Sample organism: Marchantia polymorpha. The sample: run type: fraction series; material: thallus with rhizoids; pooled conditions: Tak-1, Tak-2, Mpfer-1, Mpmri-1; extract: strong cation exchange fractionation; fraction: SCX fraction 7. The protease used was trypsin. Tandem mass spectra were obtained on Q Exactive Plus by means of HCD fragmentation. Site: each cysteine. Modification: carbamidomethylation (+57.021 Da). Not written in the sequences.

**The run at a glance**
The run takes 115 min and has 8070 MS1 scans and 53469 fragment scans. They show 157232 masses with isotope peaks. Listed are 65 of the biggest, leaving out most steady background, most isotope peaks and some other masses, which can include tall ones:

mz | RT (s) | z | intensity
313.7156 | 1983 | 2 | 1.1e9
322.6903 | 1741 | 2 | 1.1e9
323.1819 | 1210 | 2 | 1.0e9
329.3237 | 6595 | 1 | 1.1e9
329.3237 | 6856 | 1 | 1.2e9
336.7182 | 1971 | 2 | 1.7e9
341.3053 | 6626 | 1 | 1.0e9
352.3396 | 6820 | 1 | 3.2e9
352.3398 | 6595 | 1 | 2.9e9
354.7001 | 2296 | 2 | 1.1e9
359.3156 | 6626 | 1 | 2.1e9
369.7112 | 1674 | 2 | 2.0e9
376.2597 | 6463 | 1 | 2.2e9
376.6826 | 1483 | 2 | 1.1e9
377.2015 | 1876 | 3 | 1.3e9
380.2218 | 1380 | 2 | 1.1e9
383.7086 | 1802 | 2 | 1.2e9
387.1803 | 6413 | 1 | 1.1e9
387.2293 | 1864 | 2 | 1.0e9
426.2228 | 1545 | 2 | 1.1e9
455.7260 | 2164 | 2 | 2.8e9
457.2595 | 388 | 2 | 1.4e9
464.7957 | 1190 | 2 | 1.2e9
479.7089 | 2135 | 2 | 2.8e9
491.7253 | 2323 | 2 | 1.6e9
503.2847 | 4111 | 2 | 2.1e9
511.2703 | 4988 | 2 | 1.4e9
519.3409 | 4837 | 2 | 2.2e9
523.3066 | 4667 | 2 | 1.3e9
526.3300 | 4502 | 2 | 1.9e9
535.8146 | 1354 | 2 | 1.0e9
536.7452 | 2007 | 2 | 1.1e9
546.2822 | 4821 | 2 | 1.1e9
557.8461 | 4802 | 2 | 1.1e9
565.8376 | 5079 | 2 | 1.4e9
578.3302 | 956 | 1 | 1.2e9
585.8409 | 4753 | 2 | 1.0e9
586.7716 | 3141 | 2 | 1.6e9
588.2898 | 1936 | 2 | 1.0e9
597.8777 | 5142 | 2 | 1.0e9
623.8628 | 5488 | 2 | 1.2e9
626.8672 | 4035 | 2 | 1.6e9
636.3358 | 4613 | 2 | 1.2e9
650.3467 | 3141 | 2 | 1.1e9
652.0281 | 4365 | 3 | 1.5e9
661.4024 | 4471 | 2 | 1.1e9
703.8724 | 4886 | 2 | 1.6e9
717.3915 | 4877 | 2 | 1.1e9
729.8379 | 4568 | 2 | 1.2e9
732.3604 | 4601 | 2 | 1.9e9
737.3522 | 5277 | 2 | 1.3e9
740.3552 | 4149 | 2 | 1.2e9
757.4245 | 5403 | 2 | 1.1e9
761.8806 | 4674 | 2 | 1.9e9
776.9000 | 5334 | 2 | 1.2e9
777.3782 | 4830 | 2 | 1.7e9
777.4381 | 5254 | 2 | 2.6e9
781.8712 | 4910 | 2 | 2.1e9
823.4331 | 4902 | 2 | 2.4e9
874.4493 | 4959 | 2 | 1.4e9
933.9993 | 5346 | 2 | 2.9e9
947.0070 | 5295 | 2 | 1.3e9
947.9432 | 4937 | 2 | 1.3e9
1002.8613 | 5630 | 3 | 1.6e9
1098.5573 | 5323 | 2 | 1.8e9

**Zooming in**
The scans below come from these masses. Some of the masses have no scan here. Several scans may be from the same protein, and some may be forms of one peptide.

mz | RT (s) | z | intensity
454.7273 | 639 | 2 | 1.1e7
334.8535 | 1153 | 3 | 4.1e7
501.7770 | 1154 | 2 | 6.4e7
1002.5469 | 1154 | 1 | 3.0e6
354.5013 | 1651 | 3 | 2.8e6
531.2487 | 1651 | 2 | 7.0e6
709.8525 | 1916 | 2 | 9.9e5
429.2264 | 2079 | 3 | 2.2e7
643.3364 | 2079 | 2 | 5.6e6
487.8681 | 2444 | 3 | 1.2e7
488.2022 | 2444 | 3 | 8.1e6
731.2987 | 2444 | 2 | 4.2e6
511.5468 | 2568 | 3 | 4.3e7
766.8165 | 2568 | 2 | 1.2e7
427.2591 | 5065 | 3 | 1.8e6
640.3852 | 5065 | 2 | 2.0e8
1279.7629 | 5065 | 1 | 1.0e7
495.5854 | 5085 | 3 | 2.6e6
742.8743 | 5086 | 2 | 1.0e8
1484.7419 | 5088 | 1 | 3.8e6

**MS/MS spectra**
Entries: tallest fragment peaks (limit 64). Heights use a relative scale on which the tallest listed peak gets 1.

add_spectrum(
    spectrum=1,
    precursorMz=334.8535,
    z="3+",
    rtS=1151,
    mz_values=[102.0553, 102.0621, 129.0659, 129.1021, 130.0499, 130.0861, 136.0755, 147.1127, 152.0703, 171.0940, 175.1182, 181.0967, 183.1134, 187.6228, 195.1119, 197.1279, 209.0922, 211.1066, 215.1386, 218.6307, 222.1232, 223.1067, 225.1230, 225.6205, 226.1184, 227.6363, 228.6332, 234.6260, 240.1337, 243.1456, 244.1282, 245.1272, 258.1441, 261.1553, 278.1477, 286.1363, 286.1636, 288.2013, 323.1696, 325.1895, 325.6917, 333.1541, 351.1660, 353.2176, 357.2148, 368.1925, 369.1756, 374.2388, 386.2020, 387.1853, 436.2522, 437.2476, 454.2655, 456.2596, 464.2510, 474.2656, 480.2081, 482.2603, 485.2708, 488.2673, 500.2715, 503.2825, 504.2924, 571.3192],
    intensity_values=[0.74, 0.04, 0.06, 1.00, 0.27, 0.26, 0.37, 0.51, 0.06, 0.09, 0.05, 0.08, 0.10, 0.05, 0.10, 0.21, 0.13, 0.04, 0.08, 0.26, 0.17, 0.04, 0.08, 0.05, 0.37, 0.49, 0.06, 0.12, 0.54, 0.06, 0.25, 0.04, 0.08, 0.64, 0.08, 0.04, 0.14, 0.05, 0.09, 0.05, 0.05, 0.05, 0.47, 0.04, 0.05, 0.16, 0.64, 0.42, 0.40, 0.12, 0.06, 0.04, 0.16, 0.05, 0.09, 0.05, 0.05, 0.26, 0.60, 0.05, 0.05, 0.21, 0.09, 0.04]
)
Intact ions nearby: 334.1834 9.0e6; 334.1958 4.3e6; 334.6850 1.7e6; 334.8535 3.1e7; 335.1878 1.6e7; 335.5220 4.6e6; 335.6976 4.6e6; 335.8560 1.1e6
Best hit: EKEIELNK
Probability: 0.99
Assigned peaks: 129.1021 is y1-H2O, 102.0553 is a1, 261.1553 is y2, 369.1756 is b3-H2O, 485.2708 is y4-H2O, 240.1337 is b2-H2O, 147.1127 is y1, 374.2388 is y3, 130.0861 is y1-NH3, 482.2603 is b4-H2O, 244.1282 is y2-NH3, 503.2825 is y4, 387.1853 is b3, 258.1441 is b2, 243.1456 is y2-H2O, 500.2715 is b4, 187.6228 is y3++, 357.2148 is y3-NH3

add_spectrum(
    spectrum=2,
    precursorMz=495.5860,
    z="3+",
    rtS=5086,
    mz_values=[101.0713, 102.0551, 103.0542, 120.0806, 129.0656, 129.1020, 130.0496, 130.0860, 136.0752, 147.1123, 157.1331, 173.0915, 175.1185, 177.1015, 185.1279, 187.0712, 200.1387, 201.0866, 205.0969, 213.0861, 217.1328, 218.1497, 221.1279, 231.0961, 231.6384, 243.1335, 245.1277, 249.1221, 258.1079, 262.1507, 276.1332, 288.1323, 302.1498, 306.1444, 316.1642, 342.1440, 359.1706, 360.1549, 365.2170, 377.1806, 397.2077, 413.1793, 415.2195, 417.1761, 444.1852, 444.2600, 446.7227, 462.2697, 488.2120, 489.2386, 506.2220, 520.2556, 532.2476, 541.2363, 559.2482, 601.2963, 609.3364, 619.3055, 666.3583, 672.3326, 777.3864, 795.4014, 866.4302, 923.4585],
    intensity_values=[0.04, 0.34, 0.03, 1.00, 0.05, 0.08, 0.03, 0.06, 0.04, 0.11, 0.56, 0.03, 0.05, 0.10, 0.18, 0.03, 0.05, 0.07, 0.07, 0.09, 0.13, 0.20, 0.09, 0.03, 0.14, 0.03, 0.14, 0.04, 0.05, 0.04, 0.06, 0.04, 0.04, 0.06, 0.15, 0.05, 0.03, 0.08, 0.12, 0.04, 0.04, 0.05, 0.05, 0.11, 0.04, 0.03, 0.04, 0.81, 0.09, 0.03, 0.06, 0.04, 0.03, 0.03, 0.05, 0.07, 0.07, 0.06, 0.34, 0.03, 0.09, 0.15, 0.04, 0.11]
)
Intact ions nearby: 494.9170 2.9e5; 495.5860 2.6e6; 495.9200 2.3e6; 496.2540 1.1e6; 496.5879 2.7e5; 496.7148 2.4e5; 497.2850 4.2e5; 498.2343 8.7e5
Best hit: AIETFGAEGFPFAK
Probability: 0.99
Assigned peaks: 120.0806 is immonium F, 462.2697 is y4, 157.1331 is a2, 666.3583 is y6, 102.0551 is immonium E, 218.1497 is y2, 185.1279 is b2, 316.1642 is PFA internal, 795.4014 is y7, 231.6384 is y4++, 245.1277 is FP internal, 217.1328 is FP-CO internal, 365.2170 is y3, 923.4585 is y9, 147.1123 is y1, 177.1015 is FG-CO internal, 213.0861 is ET-H2O internal, 777.3864 is y7-H2O, 221.1279 is TF-CO internal, 129.1020 is y1-H2O, 205.0969 is FG internal, 609.3364 is y5, 601.2963 is b6-H2O, 201.0866 is AE internal, 276.1332 is FGA internal, 130.0860 is y1-NH3, 619.3055 is b6, 306.1444 is TFG internal, 415.2195 is b4, 200.1387 is y2-H2O, 258.1079 is GAE internal, 129.0656 is GA internal, 101.0713 is GA-CO internal, 377.1806 is TFGA internal, 397.2077 is b4-H2O, 249.1221 is TF internal, 288.1323 is TFG-H2O internal, 302.1498 is GFP internal, 866.4302 is y8, 173.0915 is AE-CO internal, 672.3326 is b7-H2O, 243.1335 is IE internal, 231.0961 is ET internal, 187.0712 is EG internal, 444.2600 is y4-H2O

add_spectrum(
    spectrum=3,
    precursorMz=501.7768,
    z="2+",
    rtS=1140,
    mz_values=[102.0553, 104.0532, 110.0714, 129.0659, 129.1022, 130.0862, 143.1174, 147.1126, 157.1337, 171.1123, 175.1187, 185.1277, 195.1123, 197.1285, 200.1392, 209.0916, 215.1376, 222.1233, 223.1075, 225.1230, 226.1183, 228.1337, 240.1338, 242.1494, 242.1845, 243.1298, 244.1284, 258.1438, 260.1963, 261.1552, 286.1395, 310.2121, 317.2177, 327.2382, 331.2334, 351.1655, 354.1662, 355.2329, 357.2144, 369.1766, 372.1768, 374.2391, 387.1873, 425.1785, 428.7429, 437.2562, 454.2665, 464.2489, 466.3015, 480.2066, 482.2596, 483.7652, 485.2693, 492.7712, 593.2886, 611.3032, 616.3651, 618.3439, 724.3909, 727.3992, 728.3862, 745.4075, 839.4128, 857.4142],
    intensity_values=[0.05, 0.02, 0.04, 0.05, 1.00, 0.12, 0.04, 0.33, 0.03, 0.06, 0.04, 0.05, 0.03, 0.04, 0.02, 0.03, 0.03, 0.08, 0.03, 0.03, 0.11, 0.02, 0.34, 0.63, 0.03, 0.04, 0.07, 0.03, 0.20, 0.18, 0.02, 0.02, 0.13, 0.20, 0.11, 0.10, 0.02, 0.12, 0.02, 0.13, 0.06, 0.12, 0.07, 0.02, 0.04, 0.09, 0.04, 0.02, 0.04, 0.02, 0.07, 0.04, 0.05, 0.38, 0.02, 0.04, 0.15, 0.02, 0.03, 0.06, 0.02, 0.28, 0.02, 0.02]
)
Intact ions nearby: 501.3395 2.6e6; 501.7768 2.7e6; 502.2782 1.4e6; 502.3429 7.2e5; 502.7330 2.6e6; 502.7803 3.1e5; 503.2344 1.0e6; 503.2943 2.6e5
The same neutral mass as scan 1, at another charge and at about the same time. Recurring here: that scan's b2, b3, y1, y2 and y3.
Best hit: EKEIELNK
Probability: 0.99
Assigned peaks: 129.1022 is y1-H2O, 492.7712 is p-H2O++, 240.1338 is b2-H2O, 147.1126 is y1, 745.4075 is y6, 261.1552 is y2, 616.3651 is y5, 369.1766 is b3-H2O, 374.2391 is y3, 130.0862 is y1-NH3, 437.2562 is y7++, 387.1873 is b3, 482.2596 is b4-H2O, 244.1284 is y2-NH3, 727.3992 is y6-H2O, 372.1768 is EIE internal, 485.2693 is y4-H2O, 102.0553 is a1, 611.3032 is b5-H2O, 428.7429 is y7-NH3++, 258.1438 is b2, 724.3909 is b6-H2O, 354.1662 is EIE-H2O internal, 228.1337 is LN internal, 200.1392 is LN-CO internal, 839.4128 is b7-NH3, 357.2144 is y3-NH3, 728.3862 is y6-NH3

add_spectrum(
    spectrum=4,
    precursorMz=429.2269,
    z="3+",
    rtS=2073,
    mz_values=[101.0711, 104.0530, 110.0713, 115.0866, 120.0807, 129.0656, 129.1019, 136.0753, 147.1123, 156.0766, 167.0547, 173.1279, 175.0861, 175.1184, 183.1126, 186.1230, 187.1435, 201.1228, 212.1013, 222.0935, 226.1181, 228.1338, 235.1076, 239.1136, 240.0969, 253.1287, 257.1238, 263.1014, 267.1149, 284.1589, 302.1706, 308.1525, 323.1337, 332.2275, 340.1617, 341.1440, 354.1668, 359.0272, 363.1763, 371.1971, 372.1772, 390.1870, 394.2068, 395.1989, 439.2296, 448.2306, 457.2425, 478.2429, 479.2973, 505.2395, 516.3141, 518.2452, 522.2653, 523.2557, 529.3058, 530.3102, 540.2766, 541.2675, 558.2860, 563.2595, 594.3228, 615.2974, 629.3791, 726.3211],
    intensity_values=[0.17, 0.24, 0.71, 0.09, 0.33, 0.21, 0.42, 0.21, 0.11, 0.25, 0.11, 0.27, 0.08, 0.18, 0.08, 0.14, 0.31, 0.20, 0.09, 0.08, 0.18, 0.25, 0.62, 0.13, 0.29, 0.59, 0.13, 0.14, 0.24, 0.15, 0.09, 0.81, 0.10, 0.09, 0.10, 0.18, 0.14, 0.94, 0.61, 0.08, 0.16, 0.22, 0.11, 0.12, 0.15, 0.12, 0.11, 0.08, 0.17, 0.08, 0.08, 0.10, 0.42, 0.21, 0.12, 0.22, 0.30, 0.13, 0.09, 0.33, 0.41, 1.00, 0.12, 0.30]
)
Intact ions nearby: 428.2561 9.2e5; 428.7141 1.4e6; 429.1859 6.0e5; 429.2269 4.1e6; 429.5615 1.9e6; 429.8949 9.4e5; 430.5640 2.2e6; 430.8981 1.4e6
Best hit: QQTVTIPQHPH
Probability: 0.99
Assigned peaks: 615.2974 is y5, 308.1525 is y5++, 110.0713 is immonium H, 363.1763 is PQH internal, 253.1287 is y2, 540.2766 is b5-H2O, 240.0969 is b2-NH3, 156.0766 is y1, 390.1870 is y3, 341.1440 is b3-NH3, 101.0711 is a1, 372.1772 is y3-H2O, 284.1589 is TVT-H2O internal, 439.2296 is b4-H2O, 239.1136 is b2-H2O, 257.1238 is b2, 457.2425 is b4, 518.2452 is y4, 340.1617 is b3-H2O, 302.1706 is TVT internal, 558.2860 is b5

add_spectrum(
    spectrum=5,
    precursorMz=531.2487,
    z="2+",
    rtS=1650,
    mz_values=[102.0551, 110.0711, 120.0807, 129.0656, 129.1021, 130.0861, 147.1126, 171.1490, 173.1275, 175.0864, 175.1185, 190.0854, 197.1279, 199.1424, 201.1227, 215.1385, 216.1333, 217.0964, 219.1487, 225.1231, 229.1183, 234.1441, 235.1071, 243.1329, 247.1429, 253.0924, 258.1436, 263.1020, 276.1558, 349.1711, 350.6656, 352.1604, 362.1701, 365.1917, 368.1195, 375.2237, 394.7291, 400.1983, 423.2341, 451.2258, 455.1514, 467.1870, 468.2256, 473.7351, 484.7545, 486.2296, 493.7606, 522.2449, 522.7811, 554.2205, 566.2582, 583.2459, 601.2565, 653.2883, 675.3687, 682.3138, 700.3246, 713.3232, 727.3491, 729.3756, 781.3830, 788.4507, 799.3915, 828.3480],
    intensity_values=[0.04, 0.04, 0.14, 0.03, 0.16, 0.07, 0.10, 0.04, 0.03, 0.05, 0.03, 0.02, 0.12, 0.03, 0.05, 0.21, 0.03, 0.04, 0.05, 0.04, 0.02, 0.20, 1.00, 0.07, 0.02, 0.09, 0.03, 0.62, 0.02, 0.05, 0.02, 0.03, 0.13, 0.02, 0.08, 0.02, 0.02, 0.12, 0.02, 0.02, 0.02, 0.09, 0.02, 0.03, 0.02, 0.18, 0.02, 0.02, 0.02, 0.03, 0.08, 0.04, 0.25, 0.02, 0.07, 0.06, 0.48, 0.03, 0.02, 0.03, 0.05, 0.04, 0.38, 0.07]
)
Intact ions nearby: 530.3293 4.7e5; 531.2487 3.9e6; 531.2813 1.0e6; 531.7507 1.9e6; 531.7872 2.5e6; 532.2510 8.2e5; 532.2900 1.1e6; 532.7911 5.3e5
Best hit: DFVVDHDSK
Probability: 0.99
Assigned peaks: 235.1071 is a2, 263.1020 is b2, 700.3246 is y6, 799.3915 is y7, 601.2565 is y5, 234.1441 is y2, 486.2296 is y4, 129.1021 is y1-H2O, 120.0807 is immonium F, 362.1701 is b3, 400.1983 is y7++, 147.1126 is y1, 467.1870 is VDHD internal, 253.0924 is DH internal, 368.1195 is DHD internal, 828.3480 is b7, 130.0861 is y1-NH3, 682.3138 is y6-H2O, 349.1711 is y3, 781.3830 is y7-H2O, 219.1487 is FV-CO internal, 110.0711 is immonium H, 171.1490 is VV-CO internal, 583.2459 is y5-H2O, 352.1604 is VDH internal, 473.7351 is y8++, 216.1333 is y2-H2O, 199.1424 is VV internal, 713.3232 is b6, 350.6656 is y6++, 247.1429 is FV internal, 455.1514 is DHDS internal, 522.2449 is p-H2O++, 451.2258 is VVDH internal

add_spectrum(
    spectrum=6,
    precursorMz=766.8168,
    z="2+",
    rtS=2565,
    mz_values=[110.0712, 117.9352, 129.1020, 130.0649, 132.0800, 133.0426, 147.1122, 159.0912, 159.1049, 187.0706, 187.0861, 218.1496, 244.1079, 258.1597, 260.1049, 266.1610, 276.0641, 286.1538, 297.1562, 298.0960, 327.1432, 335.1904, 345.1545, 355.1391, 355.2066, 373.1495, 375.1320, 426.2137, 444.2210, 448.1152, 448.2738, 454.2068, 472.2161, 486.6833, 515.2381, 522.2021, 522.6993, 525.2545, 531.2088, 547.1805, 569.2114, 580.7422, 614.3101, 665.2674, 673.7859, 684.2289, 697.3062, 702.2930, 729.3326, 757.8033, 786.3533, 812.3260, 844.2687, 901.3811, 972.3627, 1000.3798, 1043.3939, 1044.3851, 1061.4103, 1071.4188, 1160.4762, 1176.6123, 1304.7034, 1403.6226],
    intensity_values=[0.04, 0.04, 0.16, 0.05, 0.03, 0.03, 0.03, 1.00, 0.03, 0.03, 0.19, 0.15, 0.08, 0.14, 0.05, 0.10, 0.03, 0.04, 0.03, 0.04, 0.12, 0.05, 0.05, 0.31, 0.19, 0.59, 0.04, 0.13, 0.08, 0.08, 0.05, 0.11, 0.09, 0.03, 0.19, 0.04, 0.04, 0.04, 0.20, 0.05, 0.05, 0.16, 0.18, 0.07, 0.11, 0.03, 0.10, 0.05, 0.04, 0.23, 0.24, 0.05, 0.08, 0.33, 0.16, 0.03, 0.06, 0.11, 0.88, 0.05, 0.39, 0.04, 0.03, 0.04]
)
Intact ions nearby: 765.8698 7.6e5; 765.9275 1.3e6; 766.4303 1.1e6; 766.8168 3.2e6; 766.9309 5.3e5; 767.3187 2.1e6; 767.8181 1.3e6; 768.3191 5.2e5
Best hit: EGWVCDGDVCHKA
Probability: 0.99
Assigned peaks: 159.0912 is immonium W, 1061.4103 is y9, 373.1495 is b3, 1160.4762 is y10, 901.3811 is y8, 355.1391 is b3-H2O, 786.3533 is y7, 757.8033 is p-H2O++, 531.2088 is y9++, 515.2381 is y4, 355.2066 is y3, 614.3101 is y5, 580.7422 is y10++, 218.1496 is y2, 258.1597 is WV-CO internal, 1044.3851 is y9-NH3, 673.7859 is y11++, 454.2068 is b4-H2O, 266.1610 is HK internal, 472.2161 is b4, 444.2210 is a4, 448.1152 is CDGD internal, 244.1079 is GW internal, 665.2674 is y11-NH3++, 1043.3939 is y9-H2O, 702.2930 is y12++, 260.1049 is VC internal, 345.1545 is a3, 525.2545 is VCHK internal, 298.0960 is CH internal, 522.6993 is y9-NH3++, 375.1320 is VCD internal, 110.0712 is immonium H, 729.3326 is y6, 286.1538 is WV internal, 522.2021 is y9-H2O++, 187.0706 is b2, 276.0641 is CD internal, 133.0426 is immonium C(cam), 1000.3798 is b9-H2O

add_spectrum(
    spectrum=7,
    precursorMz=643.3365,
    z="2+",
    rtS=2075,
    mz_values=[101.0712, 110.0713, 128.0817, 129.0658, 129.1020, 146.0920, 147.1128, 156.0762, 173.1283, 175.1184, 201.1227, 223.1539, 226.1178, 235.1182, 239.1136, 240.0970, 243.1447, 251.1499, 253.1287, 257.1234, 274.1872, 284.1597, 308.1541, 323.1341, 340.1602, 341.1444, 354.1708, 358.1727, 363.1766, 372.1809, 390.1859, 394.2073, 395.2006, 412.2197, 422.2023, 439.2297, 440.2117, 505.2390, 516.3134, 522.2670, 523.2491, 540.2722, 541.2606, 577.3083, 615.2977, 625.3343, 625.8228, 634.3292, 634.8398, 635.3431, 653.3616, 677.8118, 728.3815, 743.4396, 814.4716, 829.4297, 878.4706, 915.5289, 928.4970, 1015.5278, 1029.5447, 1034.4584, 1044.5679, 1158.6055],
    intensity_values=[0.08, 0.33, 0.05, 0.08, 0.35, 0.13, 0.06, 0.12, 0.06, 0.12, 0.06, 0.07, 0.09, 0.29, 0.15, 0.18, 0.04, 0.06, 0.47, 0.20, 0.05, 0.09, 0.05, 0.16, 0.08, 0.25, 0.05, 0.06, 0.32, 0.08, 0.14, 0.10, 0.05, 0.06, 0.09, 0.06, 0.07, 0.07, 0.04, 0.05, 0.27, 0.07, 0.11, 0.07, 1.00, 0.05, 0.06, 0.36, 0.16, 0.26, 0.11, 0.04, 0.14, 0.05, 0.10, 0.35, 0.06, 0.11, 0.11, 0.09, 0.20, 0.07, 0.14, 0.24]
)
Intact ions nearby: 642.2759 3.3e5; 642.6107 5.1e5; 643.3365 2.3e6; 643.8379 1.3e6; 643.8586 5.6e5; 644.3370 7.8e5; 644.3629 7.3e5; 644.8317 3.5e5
The same neutral mass as scan 4, at another charge and at about the same time. The peaks in common include that scan's b2, y1, y2, y3, y5 and y5++.
Best hit: QQTVTIPQHPH
Probability: 0.99
Assigned peaks: 615.2977 is y5, 253.1287 is y2, 634.3292 is p-H2O++, 829.4297 is y7, 110.0713 is immonium H, 363.1766 is PQH internal, 235.1182 is y2-H2O, 341.1444 is b3-NH3, 257.1234 is b2, 1029.5447 is y9, 240.0970 is b2-NH3, 239.1136 is b2-H2O, 390.1859 is y3, 728.3815 is y6, 156.0762 is y1, 541.2606 is b5-NH3, 653.3616 is b6-H2O, 928.4970 is y8, 226.1178 is PQ internal, 1015.5278 is b9-H2O, 340.1602 is b3-H2O, 101.0712 is a1, 540.2722 is b5-H2O, 440.2117 is b4-NH3, 878.4706 is b8-H2O, 439.2297 is b4-H2O, 358.1727 is b3, 201.1227 is TV internal, 173.1283 is TV-CO internal, 308.1541 is y5++

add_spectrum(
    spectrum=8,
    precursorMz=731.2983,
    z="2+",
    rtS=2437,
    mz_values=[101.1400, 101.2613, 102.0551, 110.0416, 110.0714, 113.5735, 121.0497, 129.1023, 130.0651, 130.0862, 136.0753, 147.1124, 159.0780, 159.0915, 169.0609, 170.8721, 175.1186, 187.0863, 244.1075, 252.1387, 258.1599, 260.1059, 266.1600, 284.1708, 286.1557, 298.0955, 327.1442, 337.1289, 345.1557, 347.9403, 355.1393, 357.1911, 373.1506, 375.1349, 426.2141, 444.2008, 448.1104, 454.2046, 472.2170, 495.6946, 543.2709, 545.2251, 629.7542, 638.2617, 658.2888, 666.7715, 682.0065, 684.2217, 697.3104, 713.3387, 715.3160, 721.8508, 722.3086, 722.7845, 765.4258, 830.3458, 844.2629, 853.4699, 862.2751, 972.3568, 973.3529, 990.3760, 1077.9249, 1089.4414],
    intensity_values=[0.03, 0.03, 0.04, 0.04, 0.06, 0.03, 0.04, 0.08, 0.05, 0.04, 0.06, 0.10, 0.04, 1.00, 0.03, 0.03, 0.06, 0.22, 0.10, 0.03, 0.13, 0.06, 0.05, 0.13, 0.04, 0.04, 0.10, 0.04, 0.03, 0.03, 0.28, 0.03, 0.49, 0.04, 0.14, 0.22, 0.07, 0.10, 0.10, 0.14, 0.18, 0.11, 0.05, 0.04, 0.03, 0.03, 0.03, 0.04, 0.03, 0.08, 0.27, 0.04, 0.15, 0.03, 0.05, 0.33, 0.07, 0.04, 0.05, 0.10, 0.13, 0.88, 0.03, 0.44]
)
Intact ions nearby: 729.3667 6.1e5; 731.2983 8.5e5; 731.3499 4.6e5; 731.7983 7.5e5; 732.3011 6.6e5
Relative to scan 6, the neutral mass is about 71.04 Da lighter. The peaks in common include that scan's b3 and b4. Moved by the same mass: scan 6's y2 to 147.1124 (y1 here), y3 to 284.1708 (y2 here), y4 to 444.2008 (y3 here), y5 to 543.2709 (y4 here), y6 to 658.2888 (y5 here).
Best hit: EGWVCDGDVCHK
Probability: 0.99
Assigned peaks: 159.0915 is immonium W, 990.3760 is y8, 373.1506 is b3, 1089.4414 is y9, 830.3458 is y7, 355.1393 is b3-H2O, 715.3160 is y6, 444.2008 is y3, 543.2709 is y4, 495.6946 is y8++, 284.1708 is y2, 973.3529 is y8-NH3, 258.1599 is WV-CO internal, 545.2251 is y9++, 454.2046 is b4-H2O, 244.1075 is GW internal, 472.2170 is b4, 972.3568 is y8-H2O, 147.1124 is y1, 129.1023 is y1-H2O, 448.1104 is CDGD internal, 110.0714 is immonium H, 260.1059 is VC internal, 629.7542 is y10-NH3++, 266.1600 is y2-H2O, 286.1557 is WV internal, 638.2617 is y10++, 159.0780 is a2, 298.0955 is CH internal, 375.1349 is VCD internal, 102.0551 is a1, 130.0862 is y1-NH3, 666.7715 is y11++, 697.3104 is y6-H2O, 722.7845 is p-NH3++, 345.1557 is a3, 169.0609 is b2-H2O, 658.2888 is y5

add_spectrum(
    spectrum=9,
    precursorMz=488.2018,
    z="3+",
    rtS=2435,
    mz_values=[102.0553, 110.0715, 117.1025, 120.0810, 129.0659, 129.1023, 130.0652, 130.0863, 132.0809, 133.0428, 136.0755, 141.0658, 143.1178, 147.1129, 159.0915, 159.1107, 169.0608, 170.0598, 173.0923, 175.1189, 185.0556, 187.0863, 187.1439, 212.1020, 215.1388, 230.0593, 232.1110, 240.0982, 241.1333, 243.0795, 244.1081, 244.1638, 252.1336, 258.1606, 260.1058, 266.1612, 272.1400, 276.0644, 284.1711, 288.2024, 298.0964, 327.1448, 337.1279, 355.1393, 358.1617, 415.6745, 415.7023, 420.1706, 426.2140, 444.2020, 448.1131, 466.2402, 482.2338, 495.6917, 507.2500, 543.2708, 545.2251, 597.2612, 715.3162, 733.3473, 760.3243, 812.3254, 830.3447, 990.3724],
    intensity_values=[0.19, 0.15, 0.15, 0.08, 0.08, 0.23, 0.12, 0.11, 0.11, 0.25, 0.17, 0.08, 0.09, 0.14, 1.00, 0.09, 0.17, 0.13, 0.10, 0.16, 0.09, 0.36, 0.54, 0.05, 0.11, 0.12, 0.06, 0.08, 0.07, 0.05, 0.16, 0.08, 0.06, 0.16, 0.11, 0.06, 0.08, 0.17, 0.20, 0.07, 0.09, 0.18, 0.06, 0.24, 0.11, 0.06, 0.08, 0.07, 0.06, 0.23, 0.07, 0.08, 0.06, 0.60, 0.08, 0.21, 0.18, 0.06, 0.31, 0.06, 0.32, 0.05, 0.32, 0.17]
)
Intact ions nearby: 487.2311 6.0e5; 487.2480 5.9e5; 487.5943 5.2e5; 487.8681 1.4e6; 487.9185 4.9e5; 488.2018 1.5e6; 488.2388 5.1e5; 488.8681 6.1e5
Best hit: EGWVCDGDVCHK via the M+1 peak
Probability: 0.99
Assigned peaks: 159.0915 is immonium W, 495.6917 is y8++, 830.3447 is y7, 715.3162 is y6, 133.0428 is immonium C(cam), 355.1393 is b3-H2O, 444.2020 is y3, 129.1023 is y1-H2O, 543.2708 is y4, 284.1711 is y2, 102.0553 is a1, 545.2251 is y9++, 276.0644 is CD internal, 990.3724 is y8, 169.0608 is b2-H2O, 244.1081 is GW internal, 110.0715 is immonium H, 147.1129 is y1, 260.1058 is VC internal, 358.1617 is y6++, 130.0863 is y1-NH3, 298.0964 is CH internal, 272.1400 is y4++, 448.1131 is CDGD internal, 266.1612 is y2-H2O, 415.6745 is y7++, 232.1110 is VC-CO internal, 812.3254 is y7-H2O

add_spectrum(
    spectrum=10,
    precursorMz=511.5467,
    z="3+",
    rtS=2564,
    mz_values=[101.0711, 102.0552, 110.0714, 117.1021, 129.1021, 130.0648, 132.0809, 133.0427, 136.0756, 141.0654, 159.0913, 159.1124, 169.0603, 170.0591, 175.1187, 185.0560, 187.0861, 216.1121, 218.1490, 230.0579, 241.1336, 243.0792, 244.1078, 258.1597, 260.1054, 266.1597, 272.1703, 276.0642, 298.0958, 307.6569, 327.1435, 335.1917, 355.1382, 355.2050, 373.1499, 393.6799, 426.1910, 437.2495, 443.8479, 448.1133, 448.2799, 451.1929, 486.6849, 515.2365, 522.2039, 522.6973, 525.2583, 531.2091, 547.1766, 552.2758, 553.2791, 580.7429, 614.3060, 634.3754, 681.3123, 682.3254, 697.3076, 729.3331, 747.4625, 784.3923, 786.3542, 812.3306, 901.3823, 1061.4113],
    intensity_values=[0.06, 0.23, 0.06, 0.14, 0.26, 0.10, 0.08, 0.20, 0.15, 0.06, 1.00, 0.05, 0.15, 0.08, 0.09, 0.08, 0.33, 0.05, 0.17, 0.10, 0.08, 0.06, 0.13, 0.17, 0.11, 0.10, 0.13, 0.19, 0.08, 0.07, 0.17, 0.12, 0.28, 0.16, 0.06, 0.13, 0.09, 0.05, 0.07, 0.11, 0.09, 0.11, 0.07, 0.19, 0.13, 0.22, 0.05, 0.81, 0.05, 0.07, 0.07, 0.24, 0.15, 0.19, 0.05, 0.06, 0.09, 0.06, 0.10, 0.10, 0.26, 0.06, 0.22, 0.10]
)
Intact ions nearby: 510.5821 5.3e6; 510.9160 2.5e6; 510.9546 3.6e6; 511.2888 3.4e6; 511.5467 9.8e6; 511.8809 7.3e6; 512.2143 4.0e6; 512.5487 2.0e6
The same neutral mass as scan 6, in a different charge state and at about the same time. Recurring here: that scan's y4, y5, y6, y7, y8, y9, y9++ and y10++.
Best hit: EGWVCDGDVCHKA
Probability: 0.99
Assigned peaks: 159.0913 is immonium W, 531.2091 is y9++, 355.1382 is b3-H2O, 786.3542 is y7, 580.7429 is y10++, 102.0552 is a1, 901.3823 is y8, 522.6973 is y9-NH3++, 133.0427 is immonium C(cam), 276.0642 is CD internal, 515.2365 is y4, 218.1490 is y2, 355.2050 is y3, 614.3060 is y5, 169.0603 is b2-H2O, 244.1078 is GW internal, 393.6799 is y7++, 522.2039 is y9-H2O++, 451.1929 is y8++, 448.1133 is CDGD internal, 260.1054 is VC internal, 1061.4113 is y9, 266.1597 is HK internal, 426.1910 is CHK internal, 298.0958 is CH internal, 307.6569 is y5++, 729.3331 is y6, 110.0714 is immonium H, 373.1499 is b3, 525.2583 is VCHK internal, 216.1121 is GW-CO internal
Likely co-fragmented peptide: KVQGNQELSVISTK (3+), giving 335.1917 is y3, 634.3754 is y6, 747.4625 is y7, 784.3923 is b7

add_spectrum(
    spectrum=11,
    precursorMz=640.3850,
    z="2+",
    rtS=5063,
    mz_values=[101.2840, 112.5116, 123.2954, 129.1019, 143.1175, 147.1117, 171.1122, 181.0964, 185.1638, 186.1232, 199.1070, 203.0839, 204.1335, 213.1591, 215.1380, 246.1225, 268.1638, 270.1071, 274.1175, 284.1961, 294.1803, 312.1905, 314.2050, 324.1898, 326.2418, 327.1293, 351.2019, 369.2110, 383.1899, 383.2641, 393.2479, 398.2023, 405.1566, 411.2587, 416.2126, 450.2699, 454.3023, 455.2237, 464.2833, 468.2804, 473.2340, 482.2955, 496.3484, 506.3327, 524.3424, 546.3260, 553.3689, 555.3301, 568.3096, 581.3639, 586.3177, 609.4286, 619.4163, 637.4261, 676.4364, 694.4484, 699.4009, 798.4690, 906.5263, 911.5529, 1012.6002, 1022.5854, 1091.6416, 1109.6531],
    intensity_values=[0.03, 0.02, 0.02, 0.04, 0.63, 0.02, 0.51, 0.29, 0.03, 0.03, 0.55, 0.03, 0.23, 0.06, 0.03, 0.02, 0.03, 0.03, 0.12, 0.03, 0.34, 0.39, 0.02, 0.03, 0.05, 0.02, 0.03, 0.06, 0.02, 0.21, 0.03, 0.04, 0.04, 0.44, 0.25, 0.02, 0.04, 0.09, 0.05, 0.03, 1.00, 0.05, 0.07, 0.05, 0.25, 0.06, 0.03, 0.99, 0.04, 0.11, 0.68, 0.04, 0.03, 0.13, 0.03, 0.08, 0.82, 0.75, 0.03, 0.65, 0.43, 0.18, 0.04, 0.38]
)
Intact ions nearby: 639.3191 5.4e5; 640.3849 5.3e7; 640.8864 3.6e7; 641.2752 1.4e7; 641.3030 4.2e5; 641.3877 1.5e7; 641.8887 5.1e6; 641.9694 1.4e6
Best hit: GIPTLVILGPDGK
Probability: 0.99
Assigned peaks: 473.2340 is y5, 555.3301 is y11++, 699.4009 is y7, 798.4690 is y8, 586.3177 is y6, 911.5529 is y9, 143.1175 is a2, 199.1070 is PT internal, 171.1122 is b2, 411.2587 is PTLV internal, 1012.6002 is y10, 312.1905 is IPT internal, 1109.6531 is y11, 294.1803 is IPT-H2O internal, 181.0964 is PT-H2O internal, 416.2126 is y4, 524.3424 is PTLVI internal, 204.1335 is y2, 383.2641 is VILG internal, 637.4261 is PTLVIL internal, 581.3639 is b6, 455.2237 is y5-H2O, 694.4484 is b7, 369.2110 is b4, 546.3260 is y11-H2O++, 213.1591 is LV internal, 482.2955 is b5, 464.2833 is b5-H2O, 326.2418 is LVI internal, 454.3023 is a5, 1091.6416 is y11-H2O, 398.2023 is y4-H2O, 568.3096 is y6-H2O, 129.1019 is y1-H2O, 270.1071 is GPD internal, 351.2019 is b4-H2O, 268.1638 is b3, 676.4364 is b7-H2O, 185.1638 is LV-CO internal, 284.1961 is ILG internal, 553.3689 is a6, 215.1380 is TL internal, 186.1232 is y2-H2O, 383.1899 is LGPD internal, 327.1293 is GPDG internal, 147.1117 is y1, 314.2050 is TLV internal

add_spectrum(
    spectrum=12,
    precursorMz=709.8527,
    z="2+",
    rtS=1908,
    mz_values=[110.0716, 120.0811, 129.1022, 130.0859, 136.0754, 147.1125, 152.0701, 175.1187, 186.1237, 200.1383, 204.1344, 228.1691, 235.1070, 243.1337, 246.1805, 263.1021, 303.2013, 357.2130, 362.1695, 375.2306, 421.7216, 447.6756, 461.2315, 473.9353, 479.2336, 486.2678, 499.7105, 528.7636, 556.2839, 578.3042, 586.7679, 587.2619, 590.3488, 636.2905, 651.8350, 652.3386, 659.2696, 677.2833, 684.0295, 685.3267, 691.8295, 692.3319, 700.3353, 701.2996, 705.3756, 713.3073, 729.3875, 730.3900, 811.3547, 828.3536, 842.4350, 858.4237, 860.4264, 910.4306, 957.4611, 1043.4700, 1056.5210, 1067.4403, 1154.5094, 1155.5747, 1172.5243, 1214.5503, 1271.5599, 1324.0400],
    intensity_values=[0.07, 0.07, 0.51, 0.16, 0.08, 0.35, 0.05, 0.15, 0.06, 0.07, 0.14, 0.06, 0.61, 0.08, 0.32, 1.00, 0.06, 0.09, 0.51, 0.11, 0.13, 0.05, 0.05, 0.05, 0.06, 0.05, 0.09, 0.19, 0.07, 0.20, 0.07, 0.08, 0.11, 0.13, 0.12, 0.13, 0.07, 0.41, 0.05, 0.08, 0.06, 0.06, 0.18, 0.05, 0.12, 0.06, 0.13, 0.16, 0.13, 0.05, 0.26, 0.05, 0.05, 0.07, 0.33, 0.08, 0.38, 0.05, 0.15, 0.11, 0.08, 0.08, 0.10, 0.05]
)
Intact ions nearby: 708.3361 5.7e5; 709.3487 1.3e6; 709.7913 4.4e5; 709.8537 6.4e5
Best hit: DFVVDHDSKEVK via the M+1 peak
Probability: 0.99
Assigned peaks: 263.1021 is b2, 235.1070 is a2, 362.1695 is b3, 129.1022 is y1-H2O, 1056.5210 is y9, 147.1125 is y1, 957.4611 is y8, 246.1805 is y2, 842.4350 is y7, 578.3042 is y10++, 528.7636 is y9++, 700.3353 is p-H2O++, 130.0859 is y1-NH3, 1154.5094 is b10-H2O, 652.3386 is y11++ isotope, 421.7216 is y7++, 636.2905 is b11++, 705.3756 is y6, 651.8350 is y11++, 590.3488 is y5, 357.2130 is y3-H2O, 1172.5243 is b10, 1043.4700 is b9, 120.0811 is immonium F, 110.0716 is immonium H, 586.7679 is b10++, 479.2336 is y8++, 228.1691 is y2-H2O, 828.3536 is b7, 461.2315 is b4

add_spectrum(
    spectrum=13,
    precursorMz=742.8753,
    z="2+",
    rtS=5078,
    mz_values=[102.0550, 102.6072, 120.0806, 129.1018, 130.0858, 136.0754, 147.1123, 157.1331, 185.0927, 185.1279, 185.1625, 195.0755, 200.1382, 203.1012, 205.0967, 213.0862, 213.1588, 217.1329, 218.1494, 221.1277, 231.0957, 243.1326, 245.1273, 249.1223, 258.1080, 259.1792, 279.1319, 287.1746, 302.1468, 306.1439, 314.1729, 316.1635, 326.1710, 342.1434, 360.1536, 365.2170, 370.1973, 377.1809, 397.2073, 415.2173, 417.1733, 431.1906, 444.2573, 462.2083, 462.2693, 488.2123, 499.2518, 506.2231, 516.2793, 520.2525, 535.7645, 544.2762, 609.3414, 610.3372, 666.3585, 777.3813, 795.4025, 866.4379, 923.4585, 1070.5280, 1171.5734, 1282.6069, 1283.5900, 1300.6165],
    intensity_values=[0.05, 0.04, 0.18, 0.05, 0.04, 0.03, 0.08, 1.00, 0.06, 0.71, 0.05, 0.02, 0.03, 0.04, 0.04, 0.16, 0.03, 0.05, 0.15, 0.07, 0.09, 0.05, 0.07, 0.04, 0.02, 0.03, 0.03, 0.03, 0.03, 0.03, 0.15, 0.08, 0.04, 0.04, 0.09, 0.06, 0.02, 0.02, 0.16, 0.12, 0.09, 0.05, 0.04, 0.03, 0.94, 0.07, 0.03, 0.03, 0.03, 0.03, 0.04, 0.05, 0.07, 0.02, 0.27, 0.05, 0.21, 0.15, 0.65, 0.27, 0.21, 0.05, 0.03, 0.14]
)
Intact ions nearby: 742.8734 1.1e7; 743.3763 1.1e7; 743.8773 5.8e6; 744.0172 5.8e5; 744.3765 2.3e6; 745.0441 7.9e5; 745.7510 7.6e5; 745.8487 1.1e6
Same neutral mass as scan 2, at another charge and at about the same time. Shared peaks include that scan's y2, y3, y4, y5, y6, y7, y8 and y9.
Best hit: AIETFGAEGFPFAK
Probability: 0.99
Assigned peaks: 157.1331 is a2, 462.2693 is y4, 185.1279 is b2, 923.4585 is y9, 666.3585 is y6, 1070.5280 is y10, 1171.5734 is y11, 795.4025 is y7, 120.0806 is immonium F, 213.0862 is ET-H2O internal, 397.2073 is b4-H2O, 218.1494 is y2, 866.4379 is y8, 314.1729 is b3, 1300.6165 is y12, 415.2173 is b4, 231.0957 is ET internal, 316.1635 is PFA internal, 147.1123 is y1, 221.1277 is TF-CO internal, 609.3414 is y5, 245.1273 is FP internal, 365.2170 is y3, 431.1906 is EGFP internal, 1282.6069 is y12-H2O, 217.1329 is FP-CO internal, 102.0550 is immonium E, 129.1018 is y1-H2O, 544.2762 is b5-H2O, 243.1326 is IE internal, 444.2573 is y4-H2O, 249.1223 is TF internal, 203.1012 is ET-CO internal, 130.0858 is y1-NH3, 205.0967 is FG internal, 535.7645 is y10++, 302.1468 is GFP internal, 1283.5900 is y12-NH3, 200.1382 is y2-H2O, 306.1439 is TFG internal, 377.1809 is TFGA internal, 258.1080 is GAE internal

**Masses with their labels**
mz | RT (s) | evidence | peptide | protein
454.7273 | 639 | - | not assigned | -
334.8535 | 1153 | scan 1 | EKEIELNK | protein-disulfide reductase (A0AAF6B2V3)
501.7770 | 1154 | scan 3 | EKEIELNK | protein-disulfide reductase (A0AAF6B2V3)
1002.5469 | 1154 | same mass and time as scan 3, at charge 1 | EKEIELNK | protein-disulfide reductase (A0AAF6B2V3)
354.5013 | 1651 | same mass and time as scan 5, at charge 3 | DFVVDHDSK | protein-disulfide reductase (A0AAF6B2V3)
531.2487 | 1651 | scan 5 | DFVVDHDSK | protein-disulfide reductase (A0AAF6B2V3)
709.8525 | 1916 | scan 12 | DFVVDHDSKEVK via the M+1 peak | protein-disulfide reductase (A0AAF6B2V3)
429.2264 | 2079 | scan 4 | QQTVTIPQHPH | protein-disulfide reductase (A0AAF6B2V3)
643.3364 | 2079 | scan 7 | QQTVTIPQHPH | protein-disulfide reductase (A0AAF6B2V3)
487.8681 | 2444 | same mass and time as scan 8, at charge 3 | EGWVCDGDVCHK | protein-disulfide reductase (A0AAF6B2V3)
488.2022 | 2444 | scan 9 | EGWVCDGDVCHK via the M+1 peak | protein-disulfide reductase (A0AAF6B2V3)
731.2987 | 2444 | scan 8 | EGWVCDGDVCHK | protein-disulfide reductase (A0AAF6B2V3)
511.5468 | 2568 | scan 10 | EGWVCDGDVCHKA | protein-disulfide reductase (A0AAF6B2V3)
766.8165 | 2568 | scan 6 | EGWVCDGDVCHKA | protein-disulfide reductase (A0AAF6B2V3)
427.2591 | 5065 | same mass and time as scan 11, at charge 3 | GIPTLVILGPDGK | protein-disulfide reductase (A0AAF6B2V3)
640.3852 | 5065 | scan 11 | GIPTLVILGPDGK | protein-disulfide reductase (A0AAF6B2V3)
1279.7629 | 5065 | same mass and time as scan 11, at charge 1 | GIPTLVILGPDGK | protein-disulfide reductase (A0AAF6B2V3)
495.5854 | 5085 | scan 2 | AIETFGAEGFPFAK | protein-disulfide reductase (A0AAF6B2V3)
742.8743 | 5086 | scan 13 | AIETFGAEGFPFAK | protein-disulfide reductase (A0AAF6B2V3)
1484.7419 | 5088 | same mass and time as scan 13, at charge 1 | AIETFGAEGFPFAK | protein-disulfide reductase (A0AAF6B2V3)

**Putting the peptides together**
- Scans 1, 2, 3, 4, 5, 6, 7, 8, 9, 10, 11, 12 and 13: 8 peptides of protein-disulfide reductase (Mp_3g20240, A0AAF6B2V3). These scans cover residues 374-385, 476-488, 497-518, 528-538 and 620-632 of its 632 residues.